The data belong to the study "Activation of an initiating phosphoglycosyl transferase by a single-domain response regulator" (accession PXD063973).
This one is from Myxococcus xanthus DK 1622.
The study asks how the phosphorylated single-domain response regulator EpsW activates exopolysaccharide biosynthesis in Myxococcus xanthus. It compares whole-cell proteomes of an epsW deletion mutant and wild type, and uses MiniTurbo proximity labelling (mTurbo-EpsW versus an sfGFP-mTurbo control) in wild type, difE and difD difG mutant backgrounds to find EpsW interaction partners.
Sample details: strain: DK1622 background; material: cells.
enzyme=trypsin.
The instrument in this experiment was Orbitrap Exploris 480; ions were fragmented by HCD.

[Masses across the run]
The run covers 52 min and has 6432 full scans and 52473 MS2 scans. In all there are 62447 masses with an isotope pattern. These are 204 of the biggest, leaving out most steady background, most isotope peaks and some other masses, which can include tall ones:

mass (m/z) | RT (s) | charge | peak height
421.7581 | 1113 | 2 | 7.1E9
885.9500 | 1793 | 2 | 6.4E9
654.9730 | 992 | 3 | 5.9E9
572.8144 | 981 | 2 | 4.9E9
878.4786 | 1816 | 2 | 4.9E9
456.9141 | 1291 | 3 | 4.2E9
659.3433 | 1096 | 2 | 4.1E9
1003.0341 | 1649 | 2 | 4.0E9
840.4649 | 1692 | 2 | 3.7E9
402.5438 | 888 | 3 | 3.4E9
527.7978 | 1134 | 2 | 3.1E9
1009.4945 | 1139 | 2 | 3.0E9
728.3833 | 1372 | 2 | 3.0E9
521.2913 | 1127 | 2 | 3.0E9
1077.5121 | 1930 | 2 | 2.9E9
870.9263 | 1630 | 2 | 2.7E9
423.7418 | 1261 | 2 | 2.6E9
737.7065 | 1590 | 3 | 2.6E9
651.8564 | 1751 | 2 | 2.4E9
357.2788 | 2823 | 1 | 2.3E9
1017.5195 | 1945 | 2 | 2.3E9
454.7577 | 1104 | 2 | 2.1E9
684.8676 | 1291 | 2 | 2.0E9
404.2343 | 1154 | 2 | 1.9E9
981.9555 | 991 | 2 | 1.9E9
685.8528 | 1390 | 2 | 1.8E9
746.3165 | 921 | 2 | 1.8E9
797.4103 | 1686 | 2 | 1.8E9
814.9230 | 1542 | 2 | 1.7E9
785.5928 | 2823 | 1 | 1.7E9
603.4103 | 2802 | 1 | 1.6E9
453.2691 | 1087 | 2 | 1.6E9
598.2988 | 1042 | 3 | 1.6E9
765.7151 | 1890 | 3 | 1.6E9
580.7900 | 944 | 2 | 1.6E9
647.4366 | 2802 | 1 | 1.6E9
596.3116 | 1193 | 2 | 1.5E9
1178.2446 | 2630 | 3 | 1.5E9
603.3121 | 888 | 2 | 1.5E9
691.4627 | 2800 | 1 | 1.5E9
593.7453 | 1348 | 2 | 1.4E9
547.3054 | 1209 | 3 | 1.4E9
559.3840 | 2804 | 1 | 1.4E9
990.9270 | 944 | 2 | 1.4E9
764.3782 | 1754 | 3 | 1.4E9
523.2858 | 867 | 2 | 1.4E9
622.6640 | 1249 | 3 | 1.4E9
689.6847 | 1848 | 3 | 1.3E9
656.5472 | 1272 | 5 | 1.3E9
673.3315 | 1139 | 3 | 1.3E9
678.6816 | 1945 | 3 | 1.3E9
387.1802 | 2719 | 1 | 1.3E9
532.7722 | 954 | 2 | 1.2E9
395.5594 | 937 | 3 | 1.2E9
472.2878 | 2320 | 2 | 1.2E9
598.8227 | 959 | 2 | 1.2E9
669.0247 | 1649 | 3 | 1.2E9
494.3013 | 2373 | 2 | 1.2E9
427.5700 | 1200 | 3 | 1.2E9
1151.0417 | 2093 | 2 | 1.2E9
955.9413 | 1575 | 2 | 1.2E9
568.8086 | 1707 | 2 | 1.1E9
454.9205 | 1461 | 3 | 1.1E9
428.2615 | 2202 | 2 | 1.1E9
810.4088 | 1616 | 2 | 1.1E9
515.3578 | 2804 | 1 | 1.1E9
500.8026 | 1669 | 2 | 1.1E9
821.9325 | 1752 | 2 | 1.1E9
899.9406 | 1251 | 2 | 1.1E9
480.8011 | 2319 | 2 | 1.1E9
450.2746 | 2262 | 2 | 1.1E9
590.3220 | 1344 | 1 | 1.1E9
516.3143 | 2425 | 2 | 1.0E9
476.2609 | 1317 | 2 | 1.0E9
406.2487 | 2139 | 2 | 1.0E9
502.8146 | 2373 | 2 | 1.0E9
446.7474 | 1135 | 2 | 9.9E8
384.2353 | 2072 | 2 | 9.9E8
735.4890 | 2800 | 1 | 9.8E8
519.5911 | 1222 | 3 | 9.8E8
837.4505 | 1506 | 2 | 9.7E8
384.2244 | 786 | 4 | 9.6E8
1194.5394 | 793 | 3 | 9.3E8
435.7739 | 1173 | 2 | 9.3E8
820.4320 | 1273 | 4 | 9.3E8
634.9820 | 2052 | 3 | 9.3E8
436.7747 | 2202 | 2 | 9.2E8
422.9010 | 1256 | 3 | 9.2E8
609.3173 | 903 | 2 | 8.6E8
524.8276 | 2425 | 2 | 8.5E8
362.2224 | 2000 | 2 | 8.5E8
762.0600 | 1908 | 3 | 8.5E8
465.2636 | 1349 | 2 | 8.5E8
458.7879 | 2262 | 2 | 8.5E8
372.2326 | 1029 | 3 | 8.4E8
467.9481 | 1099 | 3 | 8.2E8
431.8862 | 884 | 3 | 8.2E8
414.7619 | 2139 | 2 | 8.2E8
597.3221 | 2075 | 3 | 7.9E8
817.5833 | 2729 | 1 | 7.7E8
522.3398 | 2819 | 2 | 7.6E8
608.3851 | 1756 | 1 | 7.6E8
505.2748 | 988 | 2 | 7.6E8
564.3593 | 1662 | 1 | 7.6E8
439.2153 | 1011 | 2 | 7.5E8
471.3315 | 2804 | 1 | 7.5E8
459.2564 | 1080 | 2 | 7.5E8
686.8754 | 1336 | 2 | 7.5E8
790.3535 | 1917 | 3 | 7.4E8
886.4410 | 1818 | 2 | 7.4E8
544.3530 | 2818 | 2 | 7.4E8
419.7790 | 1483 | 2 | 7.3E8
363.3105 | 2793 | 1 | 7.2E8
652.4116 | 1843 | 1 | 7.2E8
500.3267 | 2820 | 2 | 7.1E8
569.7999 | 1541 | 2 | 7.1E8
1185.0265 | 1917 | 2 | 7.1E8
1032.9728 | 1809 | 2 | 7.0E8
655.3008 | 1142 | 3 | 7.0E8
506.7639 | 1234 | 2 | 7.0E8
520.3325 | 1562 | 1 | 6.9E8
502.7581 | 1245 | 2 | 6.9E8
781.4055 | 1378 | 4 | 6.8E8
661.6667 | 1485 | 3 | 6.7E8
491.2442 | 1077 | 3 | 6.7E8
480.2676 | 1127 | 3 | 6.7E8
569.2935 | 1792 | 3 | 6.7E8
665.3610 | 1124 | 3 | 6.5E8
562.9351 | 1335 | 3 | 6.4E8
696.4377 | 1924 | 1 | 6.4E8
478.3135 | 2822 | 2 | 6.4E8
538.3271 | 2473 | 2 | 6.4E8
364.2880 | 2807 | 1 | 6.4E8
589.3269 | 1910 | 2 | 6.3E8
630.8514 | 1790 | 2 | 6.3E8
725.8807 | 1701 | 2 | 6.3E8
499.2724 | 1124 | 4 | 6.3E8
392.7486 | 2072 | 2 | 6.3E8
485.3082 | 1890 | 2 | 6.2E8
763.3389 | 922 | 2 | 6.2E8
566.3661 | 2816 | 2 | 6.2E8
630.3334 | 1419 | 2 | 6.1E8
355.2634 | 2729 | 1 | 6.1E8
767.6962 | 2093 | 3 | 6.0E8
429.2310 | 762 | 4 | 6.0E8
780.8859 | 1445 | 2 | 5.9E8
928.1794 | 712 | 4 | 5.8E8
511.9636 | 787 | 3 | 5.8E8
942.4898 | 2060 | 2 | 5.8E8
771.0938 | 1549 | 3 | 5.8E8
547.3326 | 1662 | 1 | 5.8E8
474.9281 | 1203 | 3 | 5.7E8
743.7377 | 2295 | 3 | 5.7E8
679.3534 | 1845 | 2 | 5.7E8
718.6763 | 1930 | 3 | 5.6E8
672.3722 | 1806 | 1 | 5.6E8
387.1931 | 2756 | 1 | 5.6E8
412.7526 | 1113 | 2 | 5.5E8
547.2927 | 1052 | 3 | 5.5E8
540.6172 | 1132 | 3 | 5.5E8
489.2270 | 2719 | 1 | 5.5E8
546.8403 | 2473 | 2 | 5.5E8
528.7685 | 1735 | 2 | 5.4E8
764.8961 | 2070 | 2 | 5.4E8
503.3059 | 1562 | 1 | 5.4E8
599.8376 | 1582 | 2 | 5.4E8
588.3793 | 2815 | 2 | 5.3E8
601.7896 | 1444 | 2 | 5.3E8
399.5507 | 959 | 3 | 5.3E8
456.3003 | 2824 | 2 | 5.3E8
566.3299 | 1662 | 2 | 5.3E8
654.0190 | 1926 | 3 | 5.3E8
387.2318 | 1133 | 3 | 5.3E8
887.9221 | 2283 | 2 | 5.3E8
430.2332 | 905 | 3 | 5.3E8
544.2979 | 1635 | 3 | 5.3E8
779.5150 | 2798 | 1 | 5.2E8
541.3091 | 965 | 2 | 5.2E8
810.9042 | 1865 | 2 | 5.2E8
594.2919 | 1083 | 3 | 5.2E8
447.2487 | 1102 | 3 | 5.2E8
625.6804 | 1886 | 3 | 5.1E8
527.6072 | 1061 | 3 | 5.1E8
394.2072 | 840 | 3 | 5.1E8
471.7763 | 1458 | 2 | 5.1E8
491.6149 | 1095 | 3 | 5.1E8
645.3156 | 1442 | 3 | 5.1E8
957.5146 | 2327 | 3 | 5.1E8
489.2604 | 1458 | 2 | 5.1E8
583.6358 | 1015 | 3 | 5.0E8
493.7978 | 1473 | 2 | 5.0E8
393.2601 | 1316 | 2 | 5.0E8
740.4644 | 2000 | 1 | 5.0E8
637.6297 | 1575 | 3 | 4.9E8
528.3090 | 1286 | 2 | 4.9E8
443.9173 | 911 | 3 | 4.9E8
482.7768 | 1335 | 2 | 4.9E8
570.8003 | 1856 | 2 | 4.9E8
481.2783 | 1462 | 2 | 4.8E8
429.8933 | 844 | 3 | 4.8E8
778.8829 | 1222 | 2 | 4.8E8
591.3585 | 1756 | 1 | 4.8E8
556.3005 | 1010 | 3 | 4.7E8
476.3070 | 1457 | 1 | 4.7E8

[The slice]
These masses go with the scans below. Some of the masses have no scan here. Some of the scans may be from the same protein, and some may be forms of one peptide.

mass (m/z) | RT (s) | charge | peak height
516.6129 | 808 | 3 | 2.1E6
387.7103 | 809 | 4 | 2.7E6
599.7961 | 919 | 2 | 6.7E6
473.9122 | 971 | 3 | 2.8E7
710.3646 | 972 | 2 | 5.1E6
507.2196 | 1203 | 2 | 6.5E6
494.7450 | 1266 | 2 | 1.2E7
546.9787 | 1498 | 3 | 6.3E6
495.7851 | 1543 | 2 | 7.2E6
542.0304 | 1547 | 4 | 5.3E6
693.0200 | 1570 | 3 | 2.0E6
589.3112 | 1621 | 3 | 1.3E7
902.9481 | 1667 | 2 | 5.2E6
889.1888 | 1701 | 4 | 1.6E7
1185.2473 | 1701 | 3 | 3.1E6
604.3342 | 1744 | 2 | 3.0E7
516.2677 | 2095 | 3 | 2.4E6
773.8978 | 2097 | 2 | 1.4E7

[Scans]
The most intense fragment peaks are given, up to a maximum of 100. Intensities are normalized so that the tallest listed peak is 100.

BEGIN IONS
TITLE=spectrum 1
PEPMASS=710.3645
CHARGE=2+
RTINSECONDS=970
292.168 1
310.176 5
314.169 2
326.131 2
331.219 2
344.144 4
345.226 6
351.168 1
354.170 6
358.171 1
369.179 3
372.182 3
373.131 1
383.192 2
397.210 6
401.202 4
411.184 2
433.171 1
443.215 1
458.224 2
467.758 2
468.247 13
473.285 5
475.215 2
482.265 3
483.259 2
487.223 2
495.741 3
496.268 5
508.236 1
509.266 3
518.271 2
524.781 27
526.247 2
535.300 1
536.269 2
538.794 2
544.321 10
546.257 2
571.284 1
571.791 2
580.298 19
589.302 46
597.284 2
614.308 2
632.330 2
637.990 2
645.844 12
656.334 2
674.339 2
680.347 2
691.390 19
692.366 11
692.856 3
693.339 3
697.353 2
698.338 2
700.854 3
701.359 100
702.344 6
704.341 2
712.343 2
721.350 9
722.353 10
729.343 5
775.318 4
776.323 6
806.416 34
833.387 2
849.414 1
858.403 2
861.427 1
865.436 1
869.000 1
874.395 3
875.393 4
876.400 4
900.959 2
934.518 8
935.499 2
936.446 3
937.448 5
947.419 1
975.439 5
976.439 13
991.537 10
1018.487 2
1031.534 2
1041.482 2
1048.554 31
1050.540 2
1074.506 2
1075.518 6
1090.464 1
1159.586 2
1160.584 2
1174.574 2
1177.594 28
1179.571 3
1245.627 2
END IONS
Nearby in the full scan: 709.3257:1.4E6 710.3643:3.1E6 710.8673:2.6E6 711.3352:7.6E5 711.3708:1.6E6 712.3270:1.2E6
Annotation: 345.226 = y3 | 473.285 = y4 | 544.321 = y5 | 691.390 = y6 | 806.416 = y7 | 934.518 = y8 | 467.758 = y8++ | 991.537 = y9 | 496.268 = y9++ | 1048.554 = y10 | 524.781 = y10++ | 1177.594 = y11 | 589.302 = y11++ | 645.844 = y12++ | 372.182 = b3 | 614.308 = b6 | 729.343 = b7 | 876.400 = b8 | 1075.518 = b10 | 1174.574 = b11 | 1245.627 = b12 | 1031.534 = y10-NH3 | 1159.586 = y11-H2O | 1160.584 = y11-NH3 | 580.298 = y11-H2O++ | 354.170 = b3-H2O | 411.184 = b4-H2O | 597.284 = b6-NH3 | 858.403 = b8-H2O | 701.359 = precursor-H2O++ | 358.171 = internal GGKD
Proposed sequence: EIEGGKDFAQVAR (very high)
Protein: Periplasmic chaperone PpiD (MXAN_2644, Q1D910)

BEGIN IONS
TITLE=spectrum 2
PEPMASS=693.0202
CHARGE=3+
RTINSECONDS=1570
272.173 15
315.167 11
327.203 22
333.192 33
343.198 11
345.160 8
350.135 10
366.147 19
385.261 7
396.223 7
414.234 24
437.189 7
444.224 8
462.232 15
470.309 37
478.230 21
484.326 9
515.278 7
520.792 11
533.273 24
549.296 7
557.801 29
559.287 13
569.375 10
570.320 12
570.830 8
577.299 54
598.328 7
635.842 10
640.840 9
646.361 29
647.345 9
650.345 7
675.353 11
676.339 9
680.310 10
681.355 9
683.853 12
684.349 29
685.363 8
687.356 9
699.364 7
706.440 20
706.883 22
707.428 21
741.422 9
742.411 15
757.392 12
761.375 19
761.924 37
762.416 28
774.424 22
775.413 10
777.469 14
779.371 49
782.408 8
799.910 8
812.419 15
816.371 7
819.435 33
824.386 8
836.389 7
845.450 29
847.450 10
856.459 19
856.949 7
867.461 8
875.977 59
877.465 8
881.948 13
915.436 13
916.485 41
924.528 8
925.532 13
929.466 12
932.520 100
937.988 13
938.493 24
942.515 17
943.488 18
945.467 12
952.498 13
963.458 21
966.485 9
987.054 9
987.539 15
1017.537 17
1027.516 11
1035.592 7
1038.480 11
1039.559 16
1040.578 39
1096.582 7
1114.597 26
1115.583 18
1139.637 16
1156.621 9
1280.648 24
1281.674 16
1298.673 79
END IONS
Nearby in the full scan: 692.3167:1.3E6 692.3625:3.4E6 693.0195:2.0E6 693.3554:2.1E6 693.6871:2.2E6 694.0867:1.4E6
Annotation: 333.192 = y2 | 462.232 = y3 | 533.273 = y4 | 646.361 = y5 | 774.424 = y6 | 845.450 = y7 | 916.485 = y8 | 1017.537 = y9 | 1114.597 = y10 | 557.801 = y10++ | 1298.673 = y12 | 699.364 = y13++ | 856.459 = y16++ | 937.988 = y17++ | 366.147 = b3 | 437.189 = b4 | 680.310 = b6 | 779.371 = b7 | 963.458 = b9 | 444.224 = y3-H2O | 315.167 = y5-NH3++ | 757.392 = y6-NH3 | 1096.582 = y10-H2O | 1280.648 = y12-H2O | 640.840 = y12-H2O++ | 812.419 = y15-NH3++ | 847.450 = y16-H2O++ | 929.466 = y17-NH3++ | 761.375 = b7-H2O | 945.467 = b9-H2O | 799.910 = b16-NH3++ | 687.356 = precursor-NH3+++ | 343.198 = internal DKV | 350.135 = internal YAD | 414.234 = internal ADKV | 478.230 = internal YADK | 938.493 = y17++ isotope
Proposed sequence: AMYADKVPSPTAAQLAEWK (very high)
Protein: Periplasmic chaperone PpiD (MXAN_2644, Q1D910)

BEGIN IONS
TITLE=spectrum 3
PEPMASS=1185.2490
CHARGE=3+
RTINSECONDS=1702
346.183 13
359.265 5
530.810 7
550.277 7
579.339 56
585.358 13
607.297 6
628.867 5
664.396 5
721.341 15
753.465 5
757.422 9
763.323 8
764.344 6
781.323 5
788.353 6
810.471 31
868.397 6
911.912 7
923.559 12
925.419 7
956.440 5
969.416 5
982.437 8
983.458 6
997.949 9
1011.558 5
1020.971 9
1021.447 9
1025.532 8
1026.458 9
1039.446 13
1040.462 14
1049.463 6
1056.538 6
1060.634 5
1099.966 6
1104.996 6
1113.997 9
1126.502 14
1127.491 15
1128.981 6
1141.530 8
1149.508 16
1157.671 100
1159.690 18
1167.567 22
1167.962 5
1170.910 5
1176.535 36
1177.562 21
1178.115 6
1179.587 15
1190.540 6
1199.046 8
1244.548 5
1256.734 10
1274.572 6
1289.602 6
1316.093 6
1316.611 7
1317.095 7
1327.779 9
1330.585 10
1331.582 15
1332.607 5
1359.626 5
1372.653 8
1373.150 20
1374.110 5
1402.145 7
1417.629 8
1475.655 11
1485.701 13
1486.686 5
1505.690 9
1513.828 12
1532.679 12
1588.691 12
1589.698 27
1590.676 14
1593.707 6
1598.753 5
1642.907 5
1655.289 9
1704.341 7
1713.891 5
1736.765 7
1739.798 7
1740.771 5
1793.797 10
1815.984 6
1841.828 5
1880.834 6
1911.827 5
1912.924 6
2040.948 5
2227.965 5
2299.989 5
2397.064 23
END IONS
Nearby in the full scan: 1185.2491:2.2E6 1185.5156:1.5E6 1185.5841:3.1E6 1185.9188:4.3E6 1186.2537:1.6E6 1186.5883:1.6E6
Annotation: 359.265 = y3 | 585.358 = y5 | 753.465 = y7 | 810.471 = y8 | 923.559 = y9 | 1060.634 = y10 | 530.810 = y10++ | 1157.671 = y11 | 579.339 = y11++ | 1256.734 = y12 | 628.867 = y12++ | 1327.779 = y13 | 664.396 = y13++ | 1513.828 = y15 | 757.422 = y15++ | 1642.907 = y16 | 1713.891 = y17 | 764.344 = b6 | 1289.602 = b11 | 1505.690 = b13 | 1739.798 = b15 | 1911.827 = b17 | 956.440 = b17++ | 1020.971 = b18++ | 1049.463 = b19++ | 1113.997 = b20++ | 1149.508 = b21++ | 2397.064 = b22 | 1199.046 = b22++ | 1316.093 = b24++ | 1372.653 = b25++ | 1704.341 = b32++ | 788.353 = b14-NH3++ | 911.912 = b16-H2O++ | 1040.462 = b19-H2O++ | 1104.996 = b20-H2O++ | 1190.540 = b22-NH3++ | 1589.698 = b30-NH3++ | 1179.587 = precursor-NH3+++ | 1373.150 = b25++ isotope
Proposed sequence: FETETRPEAVETDSFTAEGEAVPHLGPAPELVK (very high)
Protein: Periplasmic chaperone PpiD (MXAN_2644, Q1D910)

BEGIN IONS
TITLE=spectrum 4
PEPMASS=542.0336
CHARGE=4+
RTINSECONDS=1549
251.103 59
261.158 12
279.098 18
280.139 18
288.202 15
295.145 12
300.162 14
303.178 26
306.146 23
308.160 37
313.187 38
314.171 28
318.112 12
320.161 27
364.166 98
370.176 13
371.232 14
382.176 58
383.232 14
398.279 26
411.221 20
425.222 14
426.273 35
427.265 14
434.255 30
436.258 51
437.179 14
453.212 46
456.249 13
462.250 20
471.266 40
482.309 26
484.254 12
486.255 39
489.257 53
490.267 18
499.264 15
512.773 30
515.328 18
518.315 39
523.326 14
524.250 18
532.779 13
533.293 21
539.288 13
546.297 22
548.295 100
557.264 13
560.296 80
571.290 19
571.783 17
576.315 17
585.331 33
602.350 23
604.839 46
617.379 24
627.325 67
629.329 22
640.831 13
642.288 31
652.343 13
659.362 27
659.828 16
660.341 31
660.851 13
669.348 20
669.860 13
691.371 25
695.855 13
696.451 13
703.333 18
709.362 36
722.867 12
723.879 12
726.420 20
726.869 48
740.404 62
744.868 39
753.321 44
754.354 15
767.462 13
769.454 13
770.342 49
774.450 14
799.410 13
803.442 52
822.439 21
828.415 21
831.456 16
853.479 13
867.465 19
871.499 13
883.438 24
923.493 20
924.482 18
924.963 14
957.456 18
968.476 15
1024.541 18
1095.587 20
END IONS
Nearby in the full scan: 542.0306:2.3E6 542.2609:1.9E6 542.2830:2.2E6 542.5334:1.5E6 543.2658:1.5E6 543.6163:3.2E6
Annotation: 546.297 = y4 | 709.362 = y5 | 822.439 = y6 | 923.493 = y7 | 462.250 = y7++ | 1024.541 = y8 | 512.773 = y8++ | 1095.587 = y9 | 548.295 = y9++ | 604.839 = y10++ | 669.348 = y11++ | 726.869 = y12++ | 371.232 = b3 | 486.255 = b4 | 585.331 = b5 | 828.415 = b7 | 957.456 = b8 | 571.290 = b10++ | 539.288 = y9-H2O++ | 660.341 = y11-H2O++ | 660.851 = y11-NH3++ | 314.171 = internal EIA
Proposed sequence: KLEDVQDEIATTLYKQDR (very high)
Protein: Periplasmic chaperone PpiD (MXAN_2644, Q1D910)

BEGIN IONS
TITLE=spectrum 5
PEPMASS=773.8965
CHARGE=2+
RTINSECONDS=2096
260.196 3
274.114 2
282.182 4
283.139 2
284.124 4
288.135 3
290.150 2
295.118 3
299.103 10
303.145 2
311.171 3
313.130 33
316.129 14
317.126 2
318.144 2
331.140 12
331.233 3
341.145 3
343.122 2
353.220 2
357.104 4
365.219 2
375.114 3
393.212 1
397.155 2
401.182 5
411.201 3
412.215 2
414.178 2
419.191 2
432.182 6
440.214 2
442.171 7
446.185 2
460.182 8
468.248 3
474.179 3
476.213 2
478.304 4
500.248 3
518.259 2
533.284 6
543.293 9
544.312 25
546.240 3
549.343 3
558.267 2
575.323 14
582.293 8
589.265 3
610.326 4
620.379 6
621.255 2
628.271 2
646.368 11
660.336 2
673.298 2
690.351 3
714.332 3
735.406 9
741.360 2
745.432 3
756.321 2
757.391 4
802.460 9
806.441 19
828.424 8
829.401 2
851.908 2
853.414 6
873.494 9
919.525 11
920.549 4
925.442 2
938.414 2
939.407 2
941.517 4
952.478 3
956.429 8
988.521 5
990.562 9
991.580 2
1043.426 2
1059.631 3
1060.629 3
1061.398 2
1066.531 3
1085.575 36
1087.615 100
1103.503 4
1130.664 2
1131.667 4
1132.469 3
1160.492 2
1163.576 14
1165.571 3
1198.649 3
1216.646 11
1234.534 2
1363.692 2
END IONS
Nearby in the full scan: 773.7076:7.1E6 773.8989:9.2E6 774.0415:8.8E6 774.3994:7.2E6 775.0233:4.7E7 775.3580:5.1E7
Annotation: 260.196 = y2 | 331.233 = y3 | 478.304 = y4 | 549.343 = y5 | 620.379 = y6 | 735.406 = y7 | 806.441 = y8 | 919.525 = y9 | 990.562 = y10 | 1087.615 = y11 | 544.312 = y11++ | 1216.646 = y12 | 331.140 = b3 | 460.182 = b4 | 628.271 = b6 | 741.360 = b7 | 1198.649 = y12-H2O | 313.130 = b3-H2O | 442.171 = b4-H2O | 303.145 = a3 | 282.182 = internal PAL | 288.135 = internal WE-CO | 290.150 = internal AAF | 316.129 = internal WE | 353.220 = internal PALA | 468.248 = internal PALAD
Proposed sequence: GSWEPALADAAFALK (very high)
Protein: Periplasmic chaperone PpiD (MXAN_2644, Q1D910)
Further peaks fit a co-eluting peptide: VTTEDPANQFMPDAGVITAWR (3+, m/z 773.71): 533.284 = y4 | 546.240 = b5 | 646.368 = y5 | 714.332 = b7 | 745.432 = y6 | 802.460 = y7 | 873.494 = y8 | 956.429 = b9 | 988.521 = y9 | 1085.575 = y10 | 1103.503 = b10 | 1234.534 = b11 | 1363.692 = y12

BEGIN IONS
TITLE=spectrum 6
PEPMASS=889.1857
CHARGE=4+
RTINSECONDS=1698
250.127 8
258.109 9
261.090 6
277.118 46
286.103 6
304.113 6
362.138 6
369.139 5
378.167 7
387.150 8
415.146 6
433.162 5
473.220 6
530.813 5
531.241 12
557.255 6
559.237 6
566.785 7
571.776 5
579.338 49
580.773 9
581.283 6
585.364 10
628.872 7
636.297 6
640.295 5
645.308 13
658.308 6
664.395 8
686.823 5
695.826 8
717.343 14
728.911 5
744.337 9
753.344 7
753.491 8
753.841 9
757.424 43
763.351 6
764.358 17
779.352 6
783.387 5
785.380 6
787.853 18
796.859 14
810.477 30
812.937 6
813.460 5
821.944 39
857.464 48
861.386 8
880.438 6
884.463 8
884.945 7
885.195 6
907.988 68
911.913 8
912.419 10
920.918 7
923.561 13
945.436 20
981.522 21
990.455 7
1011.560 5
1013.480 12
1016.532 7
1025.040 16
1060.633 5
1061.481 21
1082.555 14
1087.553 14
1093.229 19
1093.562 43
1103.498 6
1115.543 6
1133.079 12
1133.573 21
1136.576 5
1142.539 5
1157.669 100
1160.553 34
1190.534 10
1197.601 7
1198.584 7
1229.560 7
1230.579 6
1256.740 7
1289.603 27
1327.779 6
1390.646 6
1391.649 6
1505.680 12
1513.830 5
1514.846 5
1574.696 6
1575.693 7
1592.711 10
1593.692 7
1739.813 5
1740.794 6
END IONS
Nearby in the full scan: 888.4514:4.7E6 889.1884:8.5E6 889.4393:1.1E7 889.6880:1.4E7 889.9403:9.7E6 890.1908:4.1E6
Same neutral mass as scan 3, in a different charge state and at about the same time. Shared peaks include scan 3's y11, y11++, y12, y12++, y13, y13++, y15 and y15++.
Annotation: 585.364 = y5 | 810.477 = y8 | 923.561 = y9 | 530.813 = y10++ | 1157.669 = y11 | 579.338 = y11++ | 1256.740 = y12 | 628.872 = y12++ | 1327.779 = y13 | 664.395 = y13++ | 728.911 = y14++ | 1513.830 = y15 | 757.424 = y15++ | 821.944 = y16++ | 857.464 = y17++ | 907.988 = y18++ | 981.522 = y19++ | 1025.040 = y20++ | 1082.555 = y21++ | 1133.079 = y22++ | 1197.601 = y23++ | 1093.229 = y31+++ | 277.118 = b2 | 378.167 = b3 | 764.358 = b6 | 990.455 = b8 | 1061.481 = b9 | 1160.553 = b10 | 1289.603 = b11 | 645.308 = b11++ | 1390.646 = b12 | 695.826 = b12++ | 1505.680 = b13 | 753.344 = b13++ | 1592.711 = b14 | 796.859 = b14++ | 920.918 = b16++ | 812.937 = y16-H2O++ | 1142.539 = b10-H2O | 571.776 = b10-H2O++ | 636.297 = b11-H2O++ | 686.823 = b12-H2O++ | 744.337 = b13-H2O++ | 1574.696 = b14-H2O | 1575.693 = b14-NH3 | 787.853 = b14-H2O++ | 861.386 = b15-H2O++ | 911.913 = b16-H2O++ | 1190.534 = b22-NH3++ | 884.945 = precursor-NH3++++ | 258.109 = internal AEG | 286.103 = internal TDS-H2O | 304.113 = internal TDS | 387.150 = internal AEGE | 753.841 = b13++ isotope | 885.195 = precursor-NH3++++ isotope | 912.419 = b16-H2O++ isotope | 1093.562 = y31+++ isotope | 1133.573 = y22++ isotope | 1391.649 = b12 isotope | 1514.846 = y15 isotope
Proposed sequence: FETETRPEAVETDSFTAEGEAVPHLGPAPELVK (very high)
Protein: Periplasmic chaperone PpiD (MXAN_2644, Q1D910)

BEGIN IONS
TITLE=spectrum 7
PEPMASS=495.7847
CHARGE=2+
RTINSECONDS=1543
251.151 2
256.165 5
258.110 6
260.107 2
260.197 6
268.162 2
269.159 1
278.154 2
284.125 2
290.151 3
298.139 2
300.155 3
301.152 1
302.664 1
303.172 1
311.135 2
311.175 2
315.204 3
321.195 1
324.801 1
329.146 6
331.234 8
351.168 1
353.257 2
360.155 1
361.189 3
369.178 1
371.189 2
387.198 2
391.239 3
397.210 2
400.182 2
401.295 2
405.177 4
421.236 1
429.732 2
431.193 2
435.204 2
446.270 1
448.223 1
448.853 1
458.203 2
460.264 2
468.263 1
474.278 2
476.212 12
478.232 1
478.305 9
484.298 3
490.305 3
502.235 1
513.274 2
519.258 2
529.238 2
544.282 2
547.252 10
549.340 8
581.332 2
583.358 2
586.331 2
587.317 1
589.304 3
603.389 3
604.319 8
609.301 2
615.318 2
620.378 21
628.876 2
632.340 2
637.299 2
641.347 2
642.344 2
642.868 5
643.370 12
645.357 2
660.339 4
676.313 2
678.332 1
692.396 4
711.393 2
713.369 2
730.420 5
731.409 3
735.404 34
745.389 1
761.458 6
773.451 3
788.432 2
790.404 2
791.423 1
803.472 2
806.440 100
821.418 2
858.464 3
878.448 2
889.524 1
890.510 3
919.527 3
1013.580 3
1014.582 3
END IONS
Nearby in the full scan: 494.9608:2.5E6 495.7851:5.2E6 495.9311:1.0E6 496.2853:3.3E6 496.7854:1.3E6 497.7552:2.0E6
Relative to scan 5, the neutral mass is about 556.22 Da lighter. Recurring here: that scan's y2, y3, y4, y5, y6, y7, y8 and y9.
Annotation: 260.197 = y2 | 331.234 = y3 | 478.305 = y4 | 549.340 = y5 | 620.378 = y6 | 735.404 = y7 | 806.440 = y8 | 919.527 = y9 | 460.264 = y9++ | 256.165 = b3 | 371.189 = b4 | 660.339 = b7 | 788.432 = y8-H2O | 713.369 = b8-H2O | 632.340 = a7 | 258.110 = internal ADA | 290.151 = internal AAF | 300.155 = internal LAD | 329.146 = internal ADAA | 361.189 = internal AAFA | 405.177 = internal DAAF
Proposed sequence: ALADAAFALK (very high)
Protein: Periplasmic chaperone PpiD (MXAN_2644, Q1D910)

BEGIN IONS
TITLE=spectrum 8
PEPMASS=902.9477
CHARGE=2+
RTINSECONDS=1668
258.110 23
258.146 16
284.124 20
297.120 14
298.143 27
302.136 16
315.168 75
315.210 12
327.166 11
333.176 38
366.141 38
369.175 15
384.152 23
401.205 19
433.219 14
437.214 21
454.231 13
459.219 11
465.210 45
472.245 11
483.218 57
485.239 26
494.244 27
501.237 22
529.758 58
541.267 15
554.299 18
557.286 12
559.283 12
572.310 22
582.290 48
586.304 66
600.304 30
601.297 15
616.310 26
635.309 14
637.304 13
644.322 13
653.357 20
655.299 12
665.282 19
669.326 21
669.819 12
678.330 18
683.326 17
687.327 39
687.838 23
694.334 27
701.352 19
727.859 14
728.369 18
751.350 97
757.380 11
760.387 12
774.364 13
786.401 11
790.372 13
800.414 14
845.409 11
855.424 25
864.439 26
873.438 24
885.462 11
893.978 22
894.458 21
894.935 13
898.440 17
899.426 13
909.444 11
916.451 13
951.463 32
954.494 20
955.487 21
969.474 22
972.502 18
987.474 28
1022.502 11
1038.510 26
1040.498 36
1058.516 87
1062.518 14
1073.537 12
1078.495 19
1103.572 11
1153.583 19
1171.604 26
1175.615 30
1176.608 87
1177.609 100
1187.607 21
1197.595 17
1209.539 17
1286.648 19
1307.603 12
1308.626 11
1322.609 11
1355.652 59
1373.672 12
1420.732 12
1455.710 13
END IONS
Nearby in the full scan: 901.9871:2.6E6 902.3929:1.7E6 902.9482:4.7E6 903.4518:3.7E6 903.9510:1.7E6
Annotation: 333.176 = y4 | 258.110 = b2 | 501.237 = b5 | 600.304 = b6 | 701.352 = b7 | 916.451 = b9 | 987.474 = b10 | 1058.516 = b11 | 1171.604 = b12 | 1286.648 = b13 | 1373.672 = b14 | 315.168 = y4-H2O | 616.310 = y7-H2O | 800.414 = y9-H2O | 972.502 = y11-H2O | 1187.607 = y13-H2O | 297.120 = b3-H2O | 384.152 = b4-H2O | 483.218 = b5-H2O | 582.290 = b6-H2O | 683.326 = b7-H2O | 898.440 = b9-H2O | 899.426 = b9-NH3 | 969.474 = b10-H2O | 1040.498 = b11-H2O | 1153.583 = b12-H2O | 1355.652 = b14-H2O | 1455.710 = b15-NH3 | 572.310 = a6 | 894.458 = precursor-NH3++ | 258.146 = internal VGT | 284.124 = internal DSV-H2O | 302.136 = internal DSV | 401.205 = internal DSVV
Proposed sequence: EQGSVVTNTAAIDSVVGTG (very high)
Protein: Periplasmic chaperone PpiD (MXAN_2644, Q1D910)
Further peaks fit a co-eluting peptide: GGGGSFGYSYGGGSGGGFSASSLGGGFGGGSR (3+, m/z 902.39): 433.219 = y5 | 694.334 = y8 | 751.350 = y9 | 864.439 = y10 | 1038.510 = y12

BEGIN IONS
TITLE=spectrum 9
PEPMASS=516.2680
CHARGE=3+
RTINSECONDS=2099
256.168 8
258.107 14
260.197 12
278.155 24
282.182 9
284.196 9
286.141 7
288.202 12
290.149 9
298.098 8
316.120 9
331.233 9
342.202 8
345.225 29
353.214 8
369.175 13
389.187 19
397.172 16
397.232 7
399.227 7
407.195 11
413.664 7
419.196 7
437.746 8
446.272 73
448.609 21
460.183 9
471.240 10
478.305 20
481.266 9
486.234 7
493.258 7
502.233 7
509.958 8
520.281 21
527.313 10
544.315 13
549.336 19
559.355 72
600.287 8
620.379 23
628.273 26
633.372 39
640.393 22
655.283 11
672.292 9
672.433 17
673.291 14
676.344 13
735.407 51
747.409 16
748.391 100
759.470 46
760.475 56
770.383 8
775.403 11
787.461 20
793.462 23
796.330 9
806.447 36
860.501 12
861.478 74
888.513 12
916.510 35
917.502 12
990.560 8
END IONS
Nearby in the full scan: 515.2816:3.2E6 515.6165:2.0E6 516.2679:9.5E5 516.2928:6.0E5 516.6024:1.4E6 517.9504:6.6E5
The same neutral mass as scan 5, at another charge and at about the same time. Recurring here: that scan's y3, y4, y5, y6, y7, y8, y10 and y11++.
Annotation: 260.197 = y2 | 331.233 = y3 | 478.305 = y4 | 549.336 = y5 | 620.379 = y6 | 735.407 = y7 | 806.447 = y8 | 990.560 = y10 | 544.315 = y11++ | 460.183 = b4 | 628.273 = b6
Proposed sequence: GSWEPALADAAFALK (very high)
Protein: Periplasmic chaperone PpiD (MXAN_2644, Q1D910)
Further peaks fit a co-eluting peptide: EGEVAGEISLLTGLR (3+, m/z 515.28): 288.202 = y2 | 345.225 = y3 | 446.272 = y4 | 559.355 = y5 | 759.470 = y7

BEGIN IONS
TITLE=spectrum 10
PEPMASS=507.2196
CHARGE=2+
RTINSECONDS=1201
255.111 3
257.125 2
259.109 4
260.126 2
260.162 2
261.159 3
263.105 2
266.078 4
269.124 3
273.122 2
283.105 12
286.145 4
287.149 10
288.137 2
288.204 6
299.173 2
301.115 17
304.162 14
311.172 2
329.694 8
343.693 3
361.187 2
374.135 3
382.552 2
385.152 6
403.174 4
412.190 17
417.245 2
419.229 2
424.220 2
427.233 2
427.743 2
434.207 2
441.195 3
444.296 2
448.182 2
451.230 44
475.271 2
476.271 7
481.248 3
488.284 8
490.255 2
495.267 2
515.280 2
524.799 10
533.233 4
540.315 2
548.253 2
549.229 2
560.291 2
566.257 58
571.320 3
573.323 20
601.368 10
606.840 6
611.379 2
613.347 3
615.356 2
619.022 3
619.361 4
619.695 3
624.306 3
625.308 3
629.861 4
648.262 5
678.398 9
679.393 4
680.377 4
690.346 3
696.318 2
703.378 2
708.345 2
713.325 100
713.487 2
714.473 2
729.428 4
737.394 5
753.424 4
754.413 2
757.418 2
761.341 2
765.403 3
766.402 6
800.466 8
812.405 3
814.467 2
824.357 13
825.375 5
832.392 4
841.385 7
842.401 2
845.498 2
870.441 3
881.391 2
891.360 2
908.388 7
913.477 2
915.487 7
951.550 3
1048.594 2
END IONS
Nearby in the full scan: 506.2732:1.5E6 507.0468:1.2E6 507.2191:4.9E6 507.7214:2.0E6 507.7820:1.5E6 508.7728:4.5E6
Annotation: 304.162 = y2 | 451.230 = y3 | 566.257 = y4 | 713.325 = y5 | 841.385 = y6 | 301.115 = b3 | 448.182 = b4 | 434.207 = y3-NH3 | 549.229 = y4-NH3 | 824.357 = y6-NH3 | 412.190 = y6-H2O++ | 441.195 = y7-NH3++ | 283.105 = b3-H2O | 273.122 = a3 | 263.105 = internal FD
Proposed sequence: DGQFDFER (very high)
Protein: Periplasmic chaperone PpiD (MXAN_2644, Q1D910)

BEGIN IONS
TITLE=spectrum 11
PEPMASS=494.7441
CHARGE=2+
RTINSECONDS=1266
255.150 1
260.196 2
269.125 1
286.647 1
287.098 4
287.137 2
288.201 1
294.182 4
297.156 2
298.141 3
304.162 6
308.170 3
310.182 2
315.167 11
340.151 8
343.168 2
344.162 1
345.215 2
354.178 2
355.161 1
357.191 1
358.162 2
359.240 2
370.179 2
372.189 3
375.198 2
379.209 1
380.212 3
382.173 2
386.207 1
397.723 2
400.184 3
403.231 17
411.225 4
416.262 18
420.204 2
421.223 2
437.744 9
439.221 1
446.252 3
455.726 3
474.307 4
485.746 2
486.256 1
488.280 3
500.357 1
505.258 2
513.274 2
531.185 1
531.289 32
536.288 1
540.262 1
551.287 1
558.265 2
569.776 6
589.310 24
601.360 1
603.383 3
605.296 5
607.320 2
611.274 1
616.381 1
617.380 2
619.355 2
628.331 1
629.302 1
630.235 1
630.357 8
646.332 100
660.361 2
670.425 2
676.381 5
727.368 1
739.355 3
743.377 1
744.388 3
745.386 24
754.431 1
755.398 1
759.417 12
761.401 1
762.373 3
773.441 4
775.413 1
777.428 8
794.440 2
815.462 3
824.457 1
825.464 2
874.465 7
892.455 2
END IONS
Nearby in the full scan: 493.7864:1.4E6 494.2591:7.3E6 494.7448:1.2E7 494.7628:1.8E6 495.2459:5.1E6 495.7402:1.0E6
Annotation: 304.162 = y2 | 403.231 = y3 | 589.310 = y4 | 646.332 = y5 | 759.417 = y6 | 380.212 = y6++ | 400.184 = b5 | 287.137 = y2-NH3 | 386.207 = y3-NH3 | 286.647 = y4-NH3++ | 629.302 = y5-NH3 | 382.173 = b5-H2O | 372.189 = a5 | 485.746 = precursor-H2O++ | 357.191 = internal LGW
Proposed sequence: GGDLGWVER (very high)
Protein: Periplasmic chaperone PpiD (MXAN_2644, Q1D910)

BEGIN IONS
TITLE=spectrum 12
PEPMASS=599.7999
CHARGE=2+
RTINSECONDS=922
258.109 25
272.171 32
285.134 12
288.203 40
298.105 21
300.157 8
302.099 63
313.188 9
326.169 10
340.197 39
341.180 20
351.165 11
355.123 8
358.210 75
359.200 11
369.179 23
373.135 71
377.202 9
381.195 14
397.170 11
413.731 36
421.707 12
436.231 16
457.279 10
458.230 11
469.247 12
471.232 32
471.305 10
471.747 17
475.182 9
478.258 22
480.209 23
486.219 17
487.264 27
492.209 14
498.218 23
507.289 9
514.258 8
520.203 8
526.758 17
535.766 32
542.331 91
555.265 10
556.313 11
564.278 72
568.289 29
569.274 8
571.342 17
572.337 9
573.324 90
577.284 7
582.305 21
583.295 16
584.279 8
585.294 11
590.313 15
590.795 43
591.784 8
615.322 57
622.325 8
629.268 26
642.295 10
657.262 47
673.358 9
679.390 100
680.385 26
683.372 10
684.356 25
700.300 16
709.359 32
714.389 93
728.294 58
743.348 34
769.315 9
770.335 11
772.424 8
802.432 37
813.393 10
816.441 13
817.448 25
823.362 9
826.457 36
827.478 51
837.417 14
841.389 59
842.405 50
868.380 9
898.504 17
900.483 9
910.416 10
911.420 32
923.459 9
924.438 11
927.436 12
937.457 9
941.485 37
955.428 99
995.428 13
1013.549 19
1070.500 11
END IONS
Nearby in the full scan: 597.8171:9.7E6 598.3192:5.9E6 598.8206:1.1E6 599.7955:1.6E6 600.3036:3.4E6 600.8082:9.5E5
Annotation: 377.202 = y3 | 573.324 = y5 | 802.432 = y7 | 298.105 = b3 | 397.170 = b4 | 498.218 = b5 | 683.372 = y6-H2O | 684.356 = y6-NH3 | 535.766 = y10-NH3++ | 480.209 = b5-H2O | 369.179 = a4 | 590.795 = precursor-H2O++
Proposed sequence: [-17.0265]-QGEVTQPVETK (high)
Protein: Periplasmic chaperone PpiD (MXAN_2644, Q1D910)
Further peaks fit a co-eluting peptide: DADALVQSQPR (2+, m/z 600.30): 272.171 = y2 | 302.099 = b3 | 373.135 = b4 | 486.219 = b5 | 487.264 = y4 | 615.322 = y5 | 714.389 = y6 | 827.478 = y7 | 898.504 = y8

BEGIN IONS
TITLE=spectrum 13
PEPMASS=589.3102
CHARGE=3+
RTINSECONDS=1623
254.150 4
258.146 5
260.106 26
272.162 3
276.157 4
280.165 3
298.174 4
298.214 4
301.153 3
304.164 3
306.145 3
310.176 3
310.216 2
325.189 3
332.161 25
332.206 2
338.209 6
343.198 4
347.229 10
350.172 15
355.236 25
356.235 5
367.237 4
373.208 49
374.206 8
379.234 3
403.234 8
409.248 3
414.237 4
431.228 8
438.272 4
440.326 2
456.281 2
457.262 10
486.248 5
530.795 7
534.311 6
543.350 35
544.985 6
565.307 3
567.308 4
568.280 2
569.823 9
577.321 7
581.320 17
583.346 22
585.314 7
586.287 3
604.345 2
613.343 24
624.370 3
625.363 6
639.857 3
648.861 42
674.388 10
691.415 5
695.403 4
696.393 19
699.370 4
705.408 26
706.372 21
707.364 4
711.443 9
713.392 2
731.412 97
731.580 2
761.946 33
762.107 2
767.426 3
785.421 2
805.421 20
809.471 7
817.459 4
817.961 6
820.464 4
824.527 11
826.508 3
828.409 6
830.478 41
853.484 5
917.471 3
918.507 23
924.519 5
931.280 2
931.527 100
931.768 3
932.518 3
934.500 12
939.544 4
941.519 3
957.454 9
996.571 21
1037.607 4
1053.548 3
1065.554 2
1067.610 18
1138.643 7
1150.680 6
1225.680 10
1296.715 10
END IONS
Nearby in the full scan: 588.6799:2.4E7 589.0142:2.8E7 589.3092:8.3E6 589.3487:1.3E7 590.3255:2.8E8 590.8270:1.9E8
Compared with scan 4, the neutral mass is about 399.20 Da lighter. The peaks in common include scan 4's b4, b7 and b8. Moved by the same mass: that scan's y9 to 696.393 (y6 here).
Annotation: 310.176 = y2 | 625.363 = y5 | 696.393 = y6 | 809.471 = y7 | 1053.548 = y9 | 486.248 = b4 | 585.314 = b5 | 713.392 = b6 | 828.409 = b7 | 957.454 = b8 | 567.308 = b5-H2O
Proposed sequence: KLEDVQDEIATTLYK (high)
Protein: Periplasmic chaperone PpiD (MXAN_2644, Q1D910)
Further peaks fit a co-eluting peptide: LQLLASAAGDIKPIPEK (3+, m/z 588.68): 276.157 = y2 | 355.236 = b3 | 373.208 = y3 | 583.346 = y5 | 711.443 = y6 | 824.527 = y7 | 939.544 = y8 | 996.571 = y9 | 1067.610 = y10 | 1138.643 = y11 | 1225.680 = y12 | 1296.715 = y13

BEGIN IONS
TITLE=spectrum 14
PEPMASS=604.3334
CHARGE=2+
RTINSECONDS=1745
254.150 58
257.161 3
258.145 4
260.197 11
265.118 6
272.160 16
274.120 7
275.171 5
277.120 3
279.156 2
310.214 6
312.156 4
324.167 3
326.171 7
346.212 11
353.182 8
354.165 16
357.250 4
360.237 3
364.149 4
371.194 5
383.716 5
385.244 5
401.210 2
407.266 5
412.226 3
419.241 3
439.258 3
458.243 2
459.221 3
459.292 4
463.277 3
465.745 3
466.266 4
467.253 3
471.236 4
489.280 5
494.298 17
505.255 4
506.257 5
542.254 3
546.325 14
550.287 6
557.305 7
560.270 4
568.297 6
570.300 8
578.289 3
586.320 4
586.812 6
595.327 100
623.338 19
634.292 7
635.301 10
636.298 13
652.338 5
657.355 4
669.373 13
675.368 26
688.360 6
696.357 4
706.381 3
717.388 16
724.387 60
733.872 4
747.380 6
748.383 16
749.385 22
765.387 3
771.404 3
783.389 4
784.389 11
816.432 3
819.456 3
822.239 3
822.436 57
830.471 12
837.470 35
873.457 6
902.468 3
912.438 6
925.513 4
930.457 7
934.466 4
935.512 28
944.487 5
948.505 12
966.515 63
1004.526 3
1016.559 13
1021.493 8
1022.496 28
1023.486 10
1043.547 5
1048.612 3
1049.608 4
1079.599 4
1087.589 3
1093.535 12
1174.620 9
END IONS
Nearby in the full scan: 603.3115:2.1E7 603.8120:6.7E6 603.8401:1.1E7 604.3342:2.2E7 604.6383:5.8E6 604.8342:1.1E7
Annotation: 260.197 = y2 | 407.266 = y3 | 494.298 = y4 | 623.338 = y5 | 724.387 = y6 | 837.470 = y7 | 419.241 = y7++ | 966.515 = y8 | 1079.599 = y9 | 371.194 = b3 | 706.381 = y6-H2O | 819.456 = y7-H2O | 948.505 = y8-H2O | 353.182 = b3-H2O | 354.165 = b3-NH3 | 466.266 = b4-H2O | 467.253 = b4-NH3 | 568.297 = b5-NH3 | 696.357 = b6-H2O | 783.389 = b7-H2O | 930.457 = b8-H2O | 1043.547 = b9-H2O | 595.327 = precursor-H2O++ | 364.149 = internal ESF
Proposed sequence: QIELTESFLK (very high)
Protein: Periplasmic chaperone PpiD (MXAN_2644, Q1D910)
Further peaks fit a co-eluting peptide: GTLLFESIAQK (2+, m/z 603.84): 272.160 = b3 | 275.171 = y2 | 346.212 = y3 | 385.244 = b4 | 459.292 = y4 | 546.325 = y5 | 675.368 = y6 | 748.383 = b7 | 822.436 = y7

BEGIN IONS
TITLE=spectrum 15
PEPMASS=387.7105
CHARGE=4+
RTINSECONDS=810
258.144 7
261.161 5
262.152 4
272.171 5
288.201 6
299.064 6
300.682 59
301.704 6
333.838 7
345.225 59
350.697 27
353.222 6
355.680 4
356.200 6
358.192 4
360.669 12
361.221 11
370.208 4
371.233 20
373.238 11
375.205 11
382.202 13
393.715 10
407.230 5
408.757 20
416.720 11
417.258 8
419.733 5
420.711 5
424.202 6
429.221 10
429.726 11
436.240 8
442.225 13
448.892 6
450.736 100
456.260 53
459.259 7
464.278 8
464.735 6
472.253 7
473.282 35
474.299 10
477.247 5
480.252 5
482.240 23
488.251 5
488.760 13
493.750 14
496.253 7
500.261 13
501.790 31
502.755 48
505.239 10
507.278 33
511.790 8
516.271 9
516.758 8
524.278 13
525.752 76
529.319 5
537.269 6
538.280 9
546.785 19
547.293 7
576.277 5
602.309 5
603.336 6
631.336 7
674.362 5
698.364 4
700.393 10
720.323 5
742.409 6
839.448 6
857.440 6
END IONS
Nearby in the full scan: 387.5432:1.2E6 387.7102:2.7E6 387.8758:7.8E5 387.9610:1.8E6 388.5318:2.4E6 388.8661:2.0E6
Relative to scan 1, this peptide measures about 128.10 Da heavier. Recurring here: scan 1's y3 and y4. Moved by the same mass: scan 1's b6 to 742.409 (b7 here), b7 to 857.440 (b8 here).
Annotation: 345.225 = y3 | 473.282 = y4 | 258.144 = b2 | 371.233 = b3 | 742.409 = b7 | 857.440 = b8 | 429.221 = b8++ | 502.755 = b9++ | 538.280 = b10++ | 602.309 = b11++ | 456.260 = y4-NH3 | 674.362 = y6-NH3 | 516.271 = y10-NH3++ | 353.222 = b3-H2O | 420.711 = b8-NH3++ | 493.750 = b9-H2O++ | 370.208 = internal AQVA
Proposed sequence: KEIEGGKDFAQVAR (very high)
Protein: Periplasmic chaperone PpiD (MXAN_2644, Q1D910)

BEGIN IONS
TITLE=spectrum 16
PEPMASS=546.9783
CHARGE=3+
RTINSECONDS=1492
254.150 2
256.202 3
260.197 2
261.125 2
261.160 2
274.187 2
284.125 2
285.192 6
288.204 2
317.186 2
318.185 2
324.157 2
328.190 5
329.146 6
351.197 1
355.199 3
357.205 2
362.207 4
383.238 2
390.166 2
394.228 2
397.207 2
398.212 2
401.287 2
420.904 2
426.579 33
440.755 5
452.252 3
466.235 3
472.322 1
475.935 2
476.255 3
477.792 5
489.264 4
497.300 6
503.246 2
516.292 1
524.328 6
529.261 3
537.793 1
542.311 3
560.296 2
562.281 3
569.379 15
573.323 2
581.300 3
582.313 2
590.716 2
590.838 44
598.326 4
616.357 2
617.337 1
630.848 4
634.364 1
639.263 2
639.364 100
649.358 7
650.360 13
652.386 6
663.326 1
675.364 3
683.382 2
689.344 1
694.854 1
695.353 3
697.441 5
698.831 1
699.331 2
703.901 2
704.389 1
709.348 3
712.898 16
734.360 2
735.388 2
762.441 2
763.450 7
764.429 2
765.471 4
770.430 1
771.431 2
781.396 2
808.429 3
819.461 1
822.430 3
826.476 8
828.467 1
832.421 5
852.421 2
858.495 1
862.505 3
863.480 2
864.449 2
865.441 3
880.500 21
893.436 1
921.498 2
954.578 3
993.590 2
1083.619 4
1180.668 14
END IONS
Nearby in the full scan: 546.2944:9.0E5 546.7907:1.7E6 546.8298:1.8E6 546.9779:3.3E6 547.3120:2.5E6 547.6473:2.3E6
Annotation: 288.204 = y2 | 401.287 = y3 | 472.322 = y4 | 569.379 = y5 | 285.192 = y5++ | 697.441 = y6 | 826.476 = y7 | 954.578 = y8 | 477.792 = y8++ | 1083.619 = y9 | 542.311 = y9++ | 1180.668 = y10 | 590.838 = y10++ | 639.364 = y11++ | 426.579 = y11+++ | 712.898 = y12++ | 362.207 = b3 | 630.848 = y11-NH3++ | 703.901 = y12-H2O++ | 704.389 = y12-NH3++ | 261.160 = internal LF | 324.157 = internal PPE | 355.199 = internal PEK | 452.252 = internal PPEK | 709.348 = internal PPEKEQ
Proposed sequence: TLFPPEKEQPALLR (very high)
Protein: Periplasmic chaperone PpiD (MXAN_2644, Q1D910)

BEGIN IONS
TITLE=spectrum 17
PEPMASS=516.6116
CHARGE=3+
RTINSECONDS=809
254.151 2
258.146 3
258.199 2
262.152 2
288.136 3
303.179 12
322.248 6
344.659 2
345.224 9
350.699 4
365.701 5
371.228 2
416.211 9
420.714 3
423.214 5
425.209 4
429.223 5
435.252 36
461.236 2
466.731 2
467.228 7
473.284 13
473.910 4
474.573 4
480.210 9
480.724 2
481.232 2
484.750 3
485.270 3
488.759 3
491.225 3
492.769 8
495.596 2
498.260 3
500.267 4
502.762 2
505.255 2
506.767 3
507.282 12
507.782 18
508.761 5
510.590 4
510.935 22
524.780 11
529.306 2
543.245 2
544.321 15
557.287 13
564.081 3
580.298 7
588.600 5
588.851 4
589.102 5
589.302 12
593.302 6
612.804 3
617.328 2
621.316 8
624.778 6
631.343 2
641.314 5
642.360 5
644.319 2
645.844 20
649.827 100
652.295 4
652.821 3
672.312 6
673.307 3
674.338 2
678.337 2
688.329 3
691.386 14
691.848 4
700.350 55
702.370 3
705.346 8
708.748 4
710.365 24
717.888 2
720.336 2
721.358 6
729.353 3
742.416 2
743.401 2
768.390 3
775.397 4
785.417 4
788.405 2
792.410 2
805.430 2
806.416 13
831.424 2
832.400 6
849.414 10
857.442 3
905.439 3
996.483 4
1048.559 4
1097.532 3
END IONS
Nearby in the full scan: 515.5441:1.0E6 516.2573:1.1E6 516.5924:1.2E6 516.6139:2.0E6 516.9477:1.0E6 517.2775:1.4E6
Same neutral mass as scan 15, at another charge and at about the same time. Recurring here: that scan's b2, b3, b7, b8, b8++, b9++, y3 and y4.
Annotation: 345.224 = y3 | 473.284 = y4 | 544.321 = y5 | 691.386 = y6 | 806.416 = y7 | 1048.559 = y10 | 524.780 = y10++ | 589.302 = y11++ | 645.844 = y12++ | 710.365 = y13++ | 473.910 = y13+++ | 258.146 = b2 | 371.228 = b3 | 500.267 = b4 | 557.287 = b5 | 742.416 = b7 | 857.442 = b8 | 429.223 = b8++ | 502.762 = b9++ | 788.405 = y7-H2O | 580.298 = y11-H2O++ | 420.714 = b8-NH3++ | 593.302 = b11-H2O++ | 510.935 = precursor-NH3+++
Proposed sequence: KEIEGGKDFAQVAR (very high)
Protein: Periplasmic chaperone PpiD (MXAN_2644, Q1D910)

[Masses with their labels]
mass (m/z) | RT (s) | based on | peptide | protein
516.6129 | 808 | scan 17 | KEIEGGKDFAQVAR | Periplasmic chaperone PpiD (Q1D910)
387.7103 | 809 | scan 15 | KEIEGGKDFAQVAR | Periplasmic chaperone PpiD (Q1D910)
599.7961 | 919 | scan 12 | [-17.0265]-QGEVTQPVETK | Periplasmic chaperone PpiD (Q1D910)
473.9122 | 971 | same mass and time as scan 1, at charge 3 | EIEGGKDFAQVAR | Periplasmic chaperone PpiD (Q1D910)
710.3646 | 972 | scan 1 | EIEGGKDFAQVAR | Periplasmic chaperone PpiD (Q1D910)
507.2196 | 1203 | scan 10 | DGQFDFER | Periplasmic chaperone PpiD (Q1D910)
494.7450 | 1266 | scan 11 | GGDLGWVER | Periplasmic chaperone PpiD (Q1D910)
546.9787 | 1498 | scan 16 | TLFPPEKEQPALLR | Periplasmic chaperone PpiD (Q1D910)
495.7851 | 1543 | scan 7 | ALADAAFALK | Periplasmic chaperone PpiD (Q1D910)
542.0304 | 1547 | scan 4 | KLEDVQDEIATTLYKQDR | Periplasmic chaperone PpiD (Q1D910)
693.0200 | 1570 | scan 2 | AMYADKVPSPTAAQLAEWK | Periplasmic chaperone PpiD (Q1D910)
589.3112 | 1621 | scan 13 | KLEDVQDEIATTLYK | Periplasmic chaperone PpiD (Q1D910)
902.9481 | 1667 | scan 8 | EQGSVVTNTAAIDSVVGTG | Periplasmic chaperone PpiD (Q1D910)
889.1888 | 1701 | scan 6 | FETETRPEAVETDSFTAEGEAVPHLGPAPELVK | Periplasmic chaperone PpiD (Q1D910)
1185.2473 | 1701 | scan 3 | FETETRPEAVETDSFTAEGEAVPHLGPAPELVK | Periplasmic chaperone PpiD (Q1D910)
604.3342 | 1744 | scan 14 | QIELTESFLK | Periplasmic chaperone PpiD (Q1D910)
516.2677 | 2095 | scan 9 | GSWEPALADAAFALK | Periplasmic chaperone PpiD (Q1D910)
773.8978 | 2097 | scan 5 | GSWEPALADAAFALK | Periplasmic chaperone PpiD (Q1D910)

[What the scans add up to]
- Scans 1, 2, 3, 4, 5, 6, 7, 8, 9, 10, 11, 12, 13, 14, 15, 16 and 17: 14 peptides of Periplasmic chaperone PpiD (MXAN_2644, Q1D910). These scans cover residues 132-139, 204-222, 276-289, 301-335, 353-370, 394-440, 493-502 and 506-524 of its 524 residues.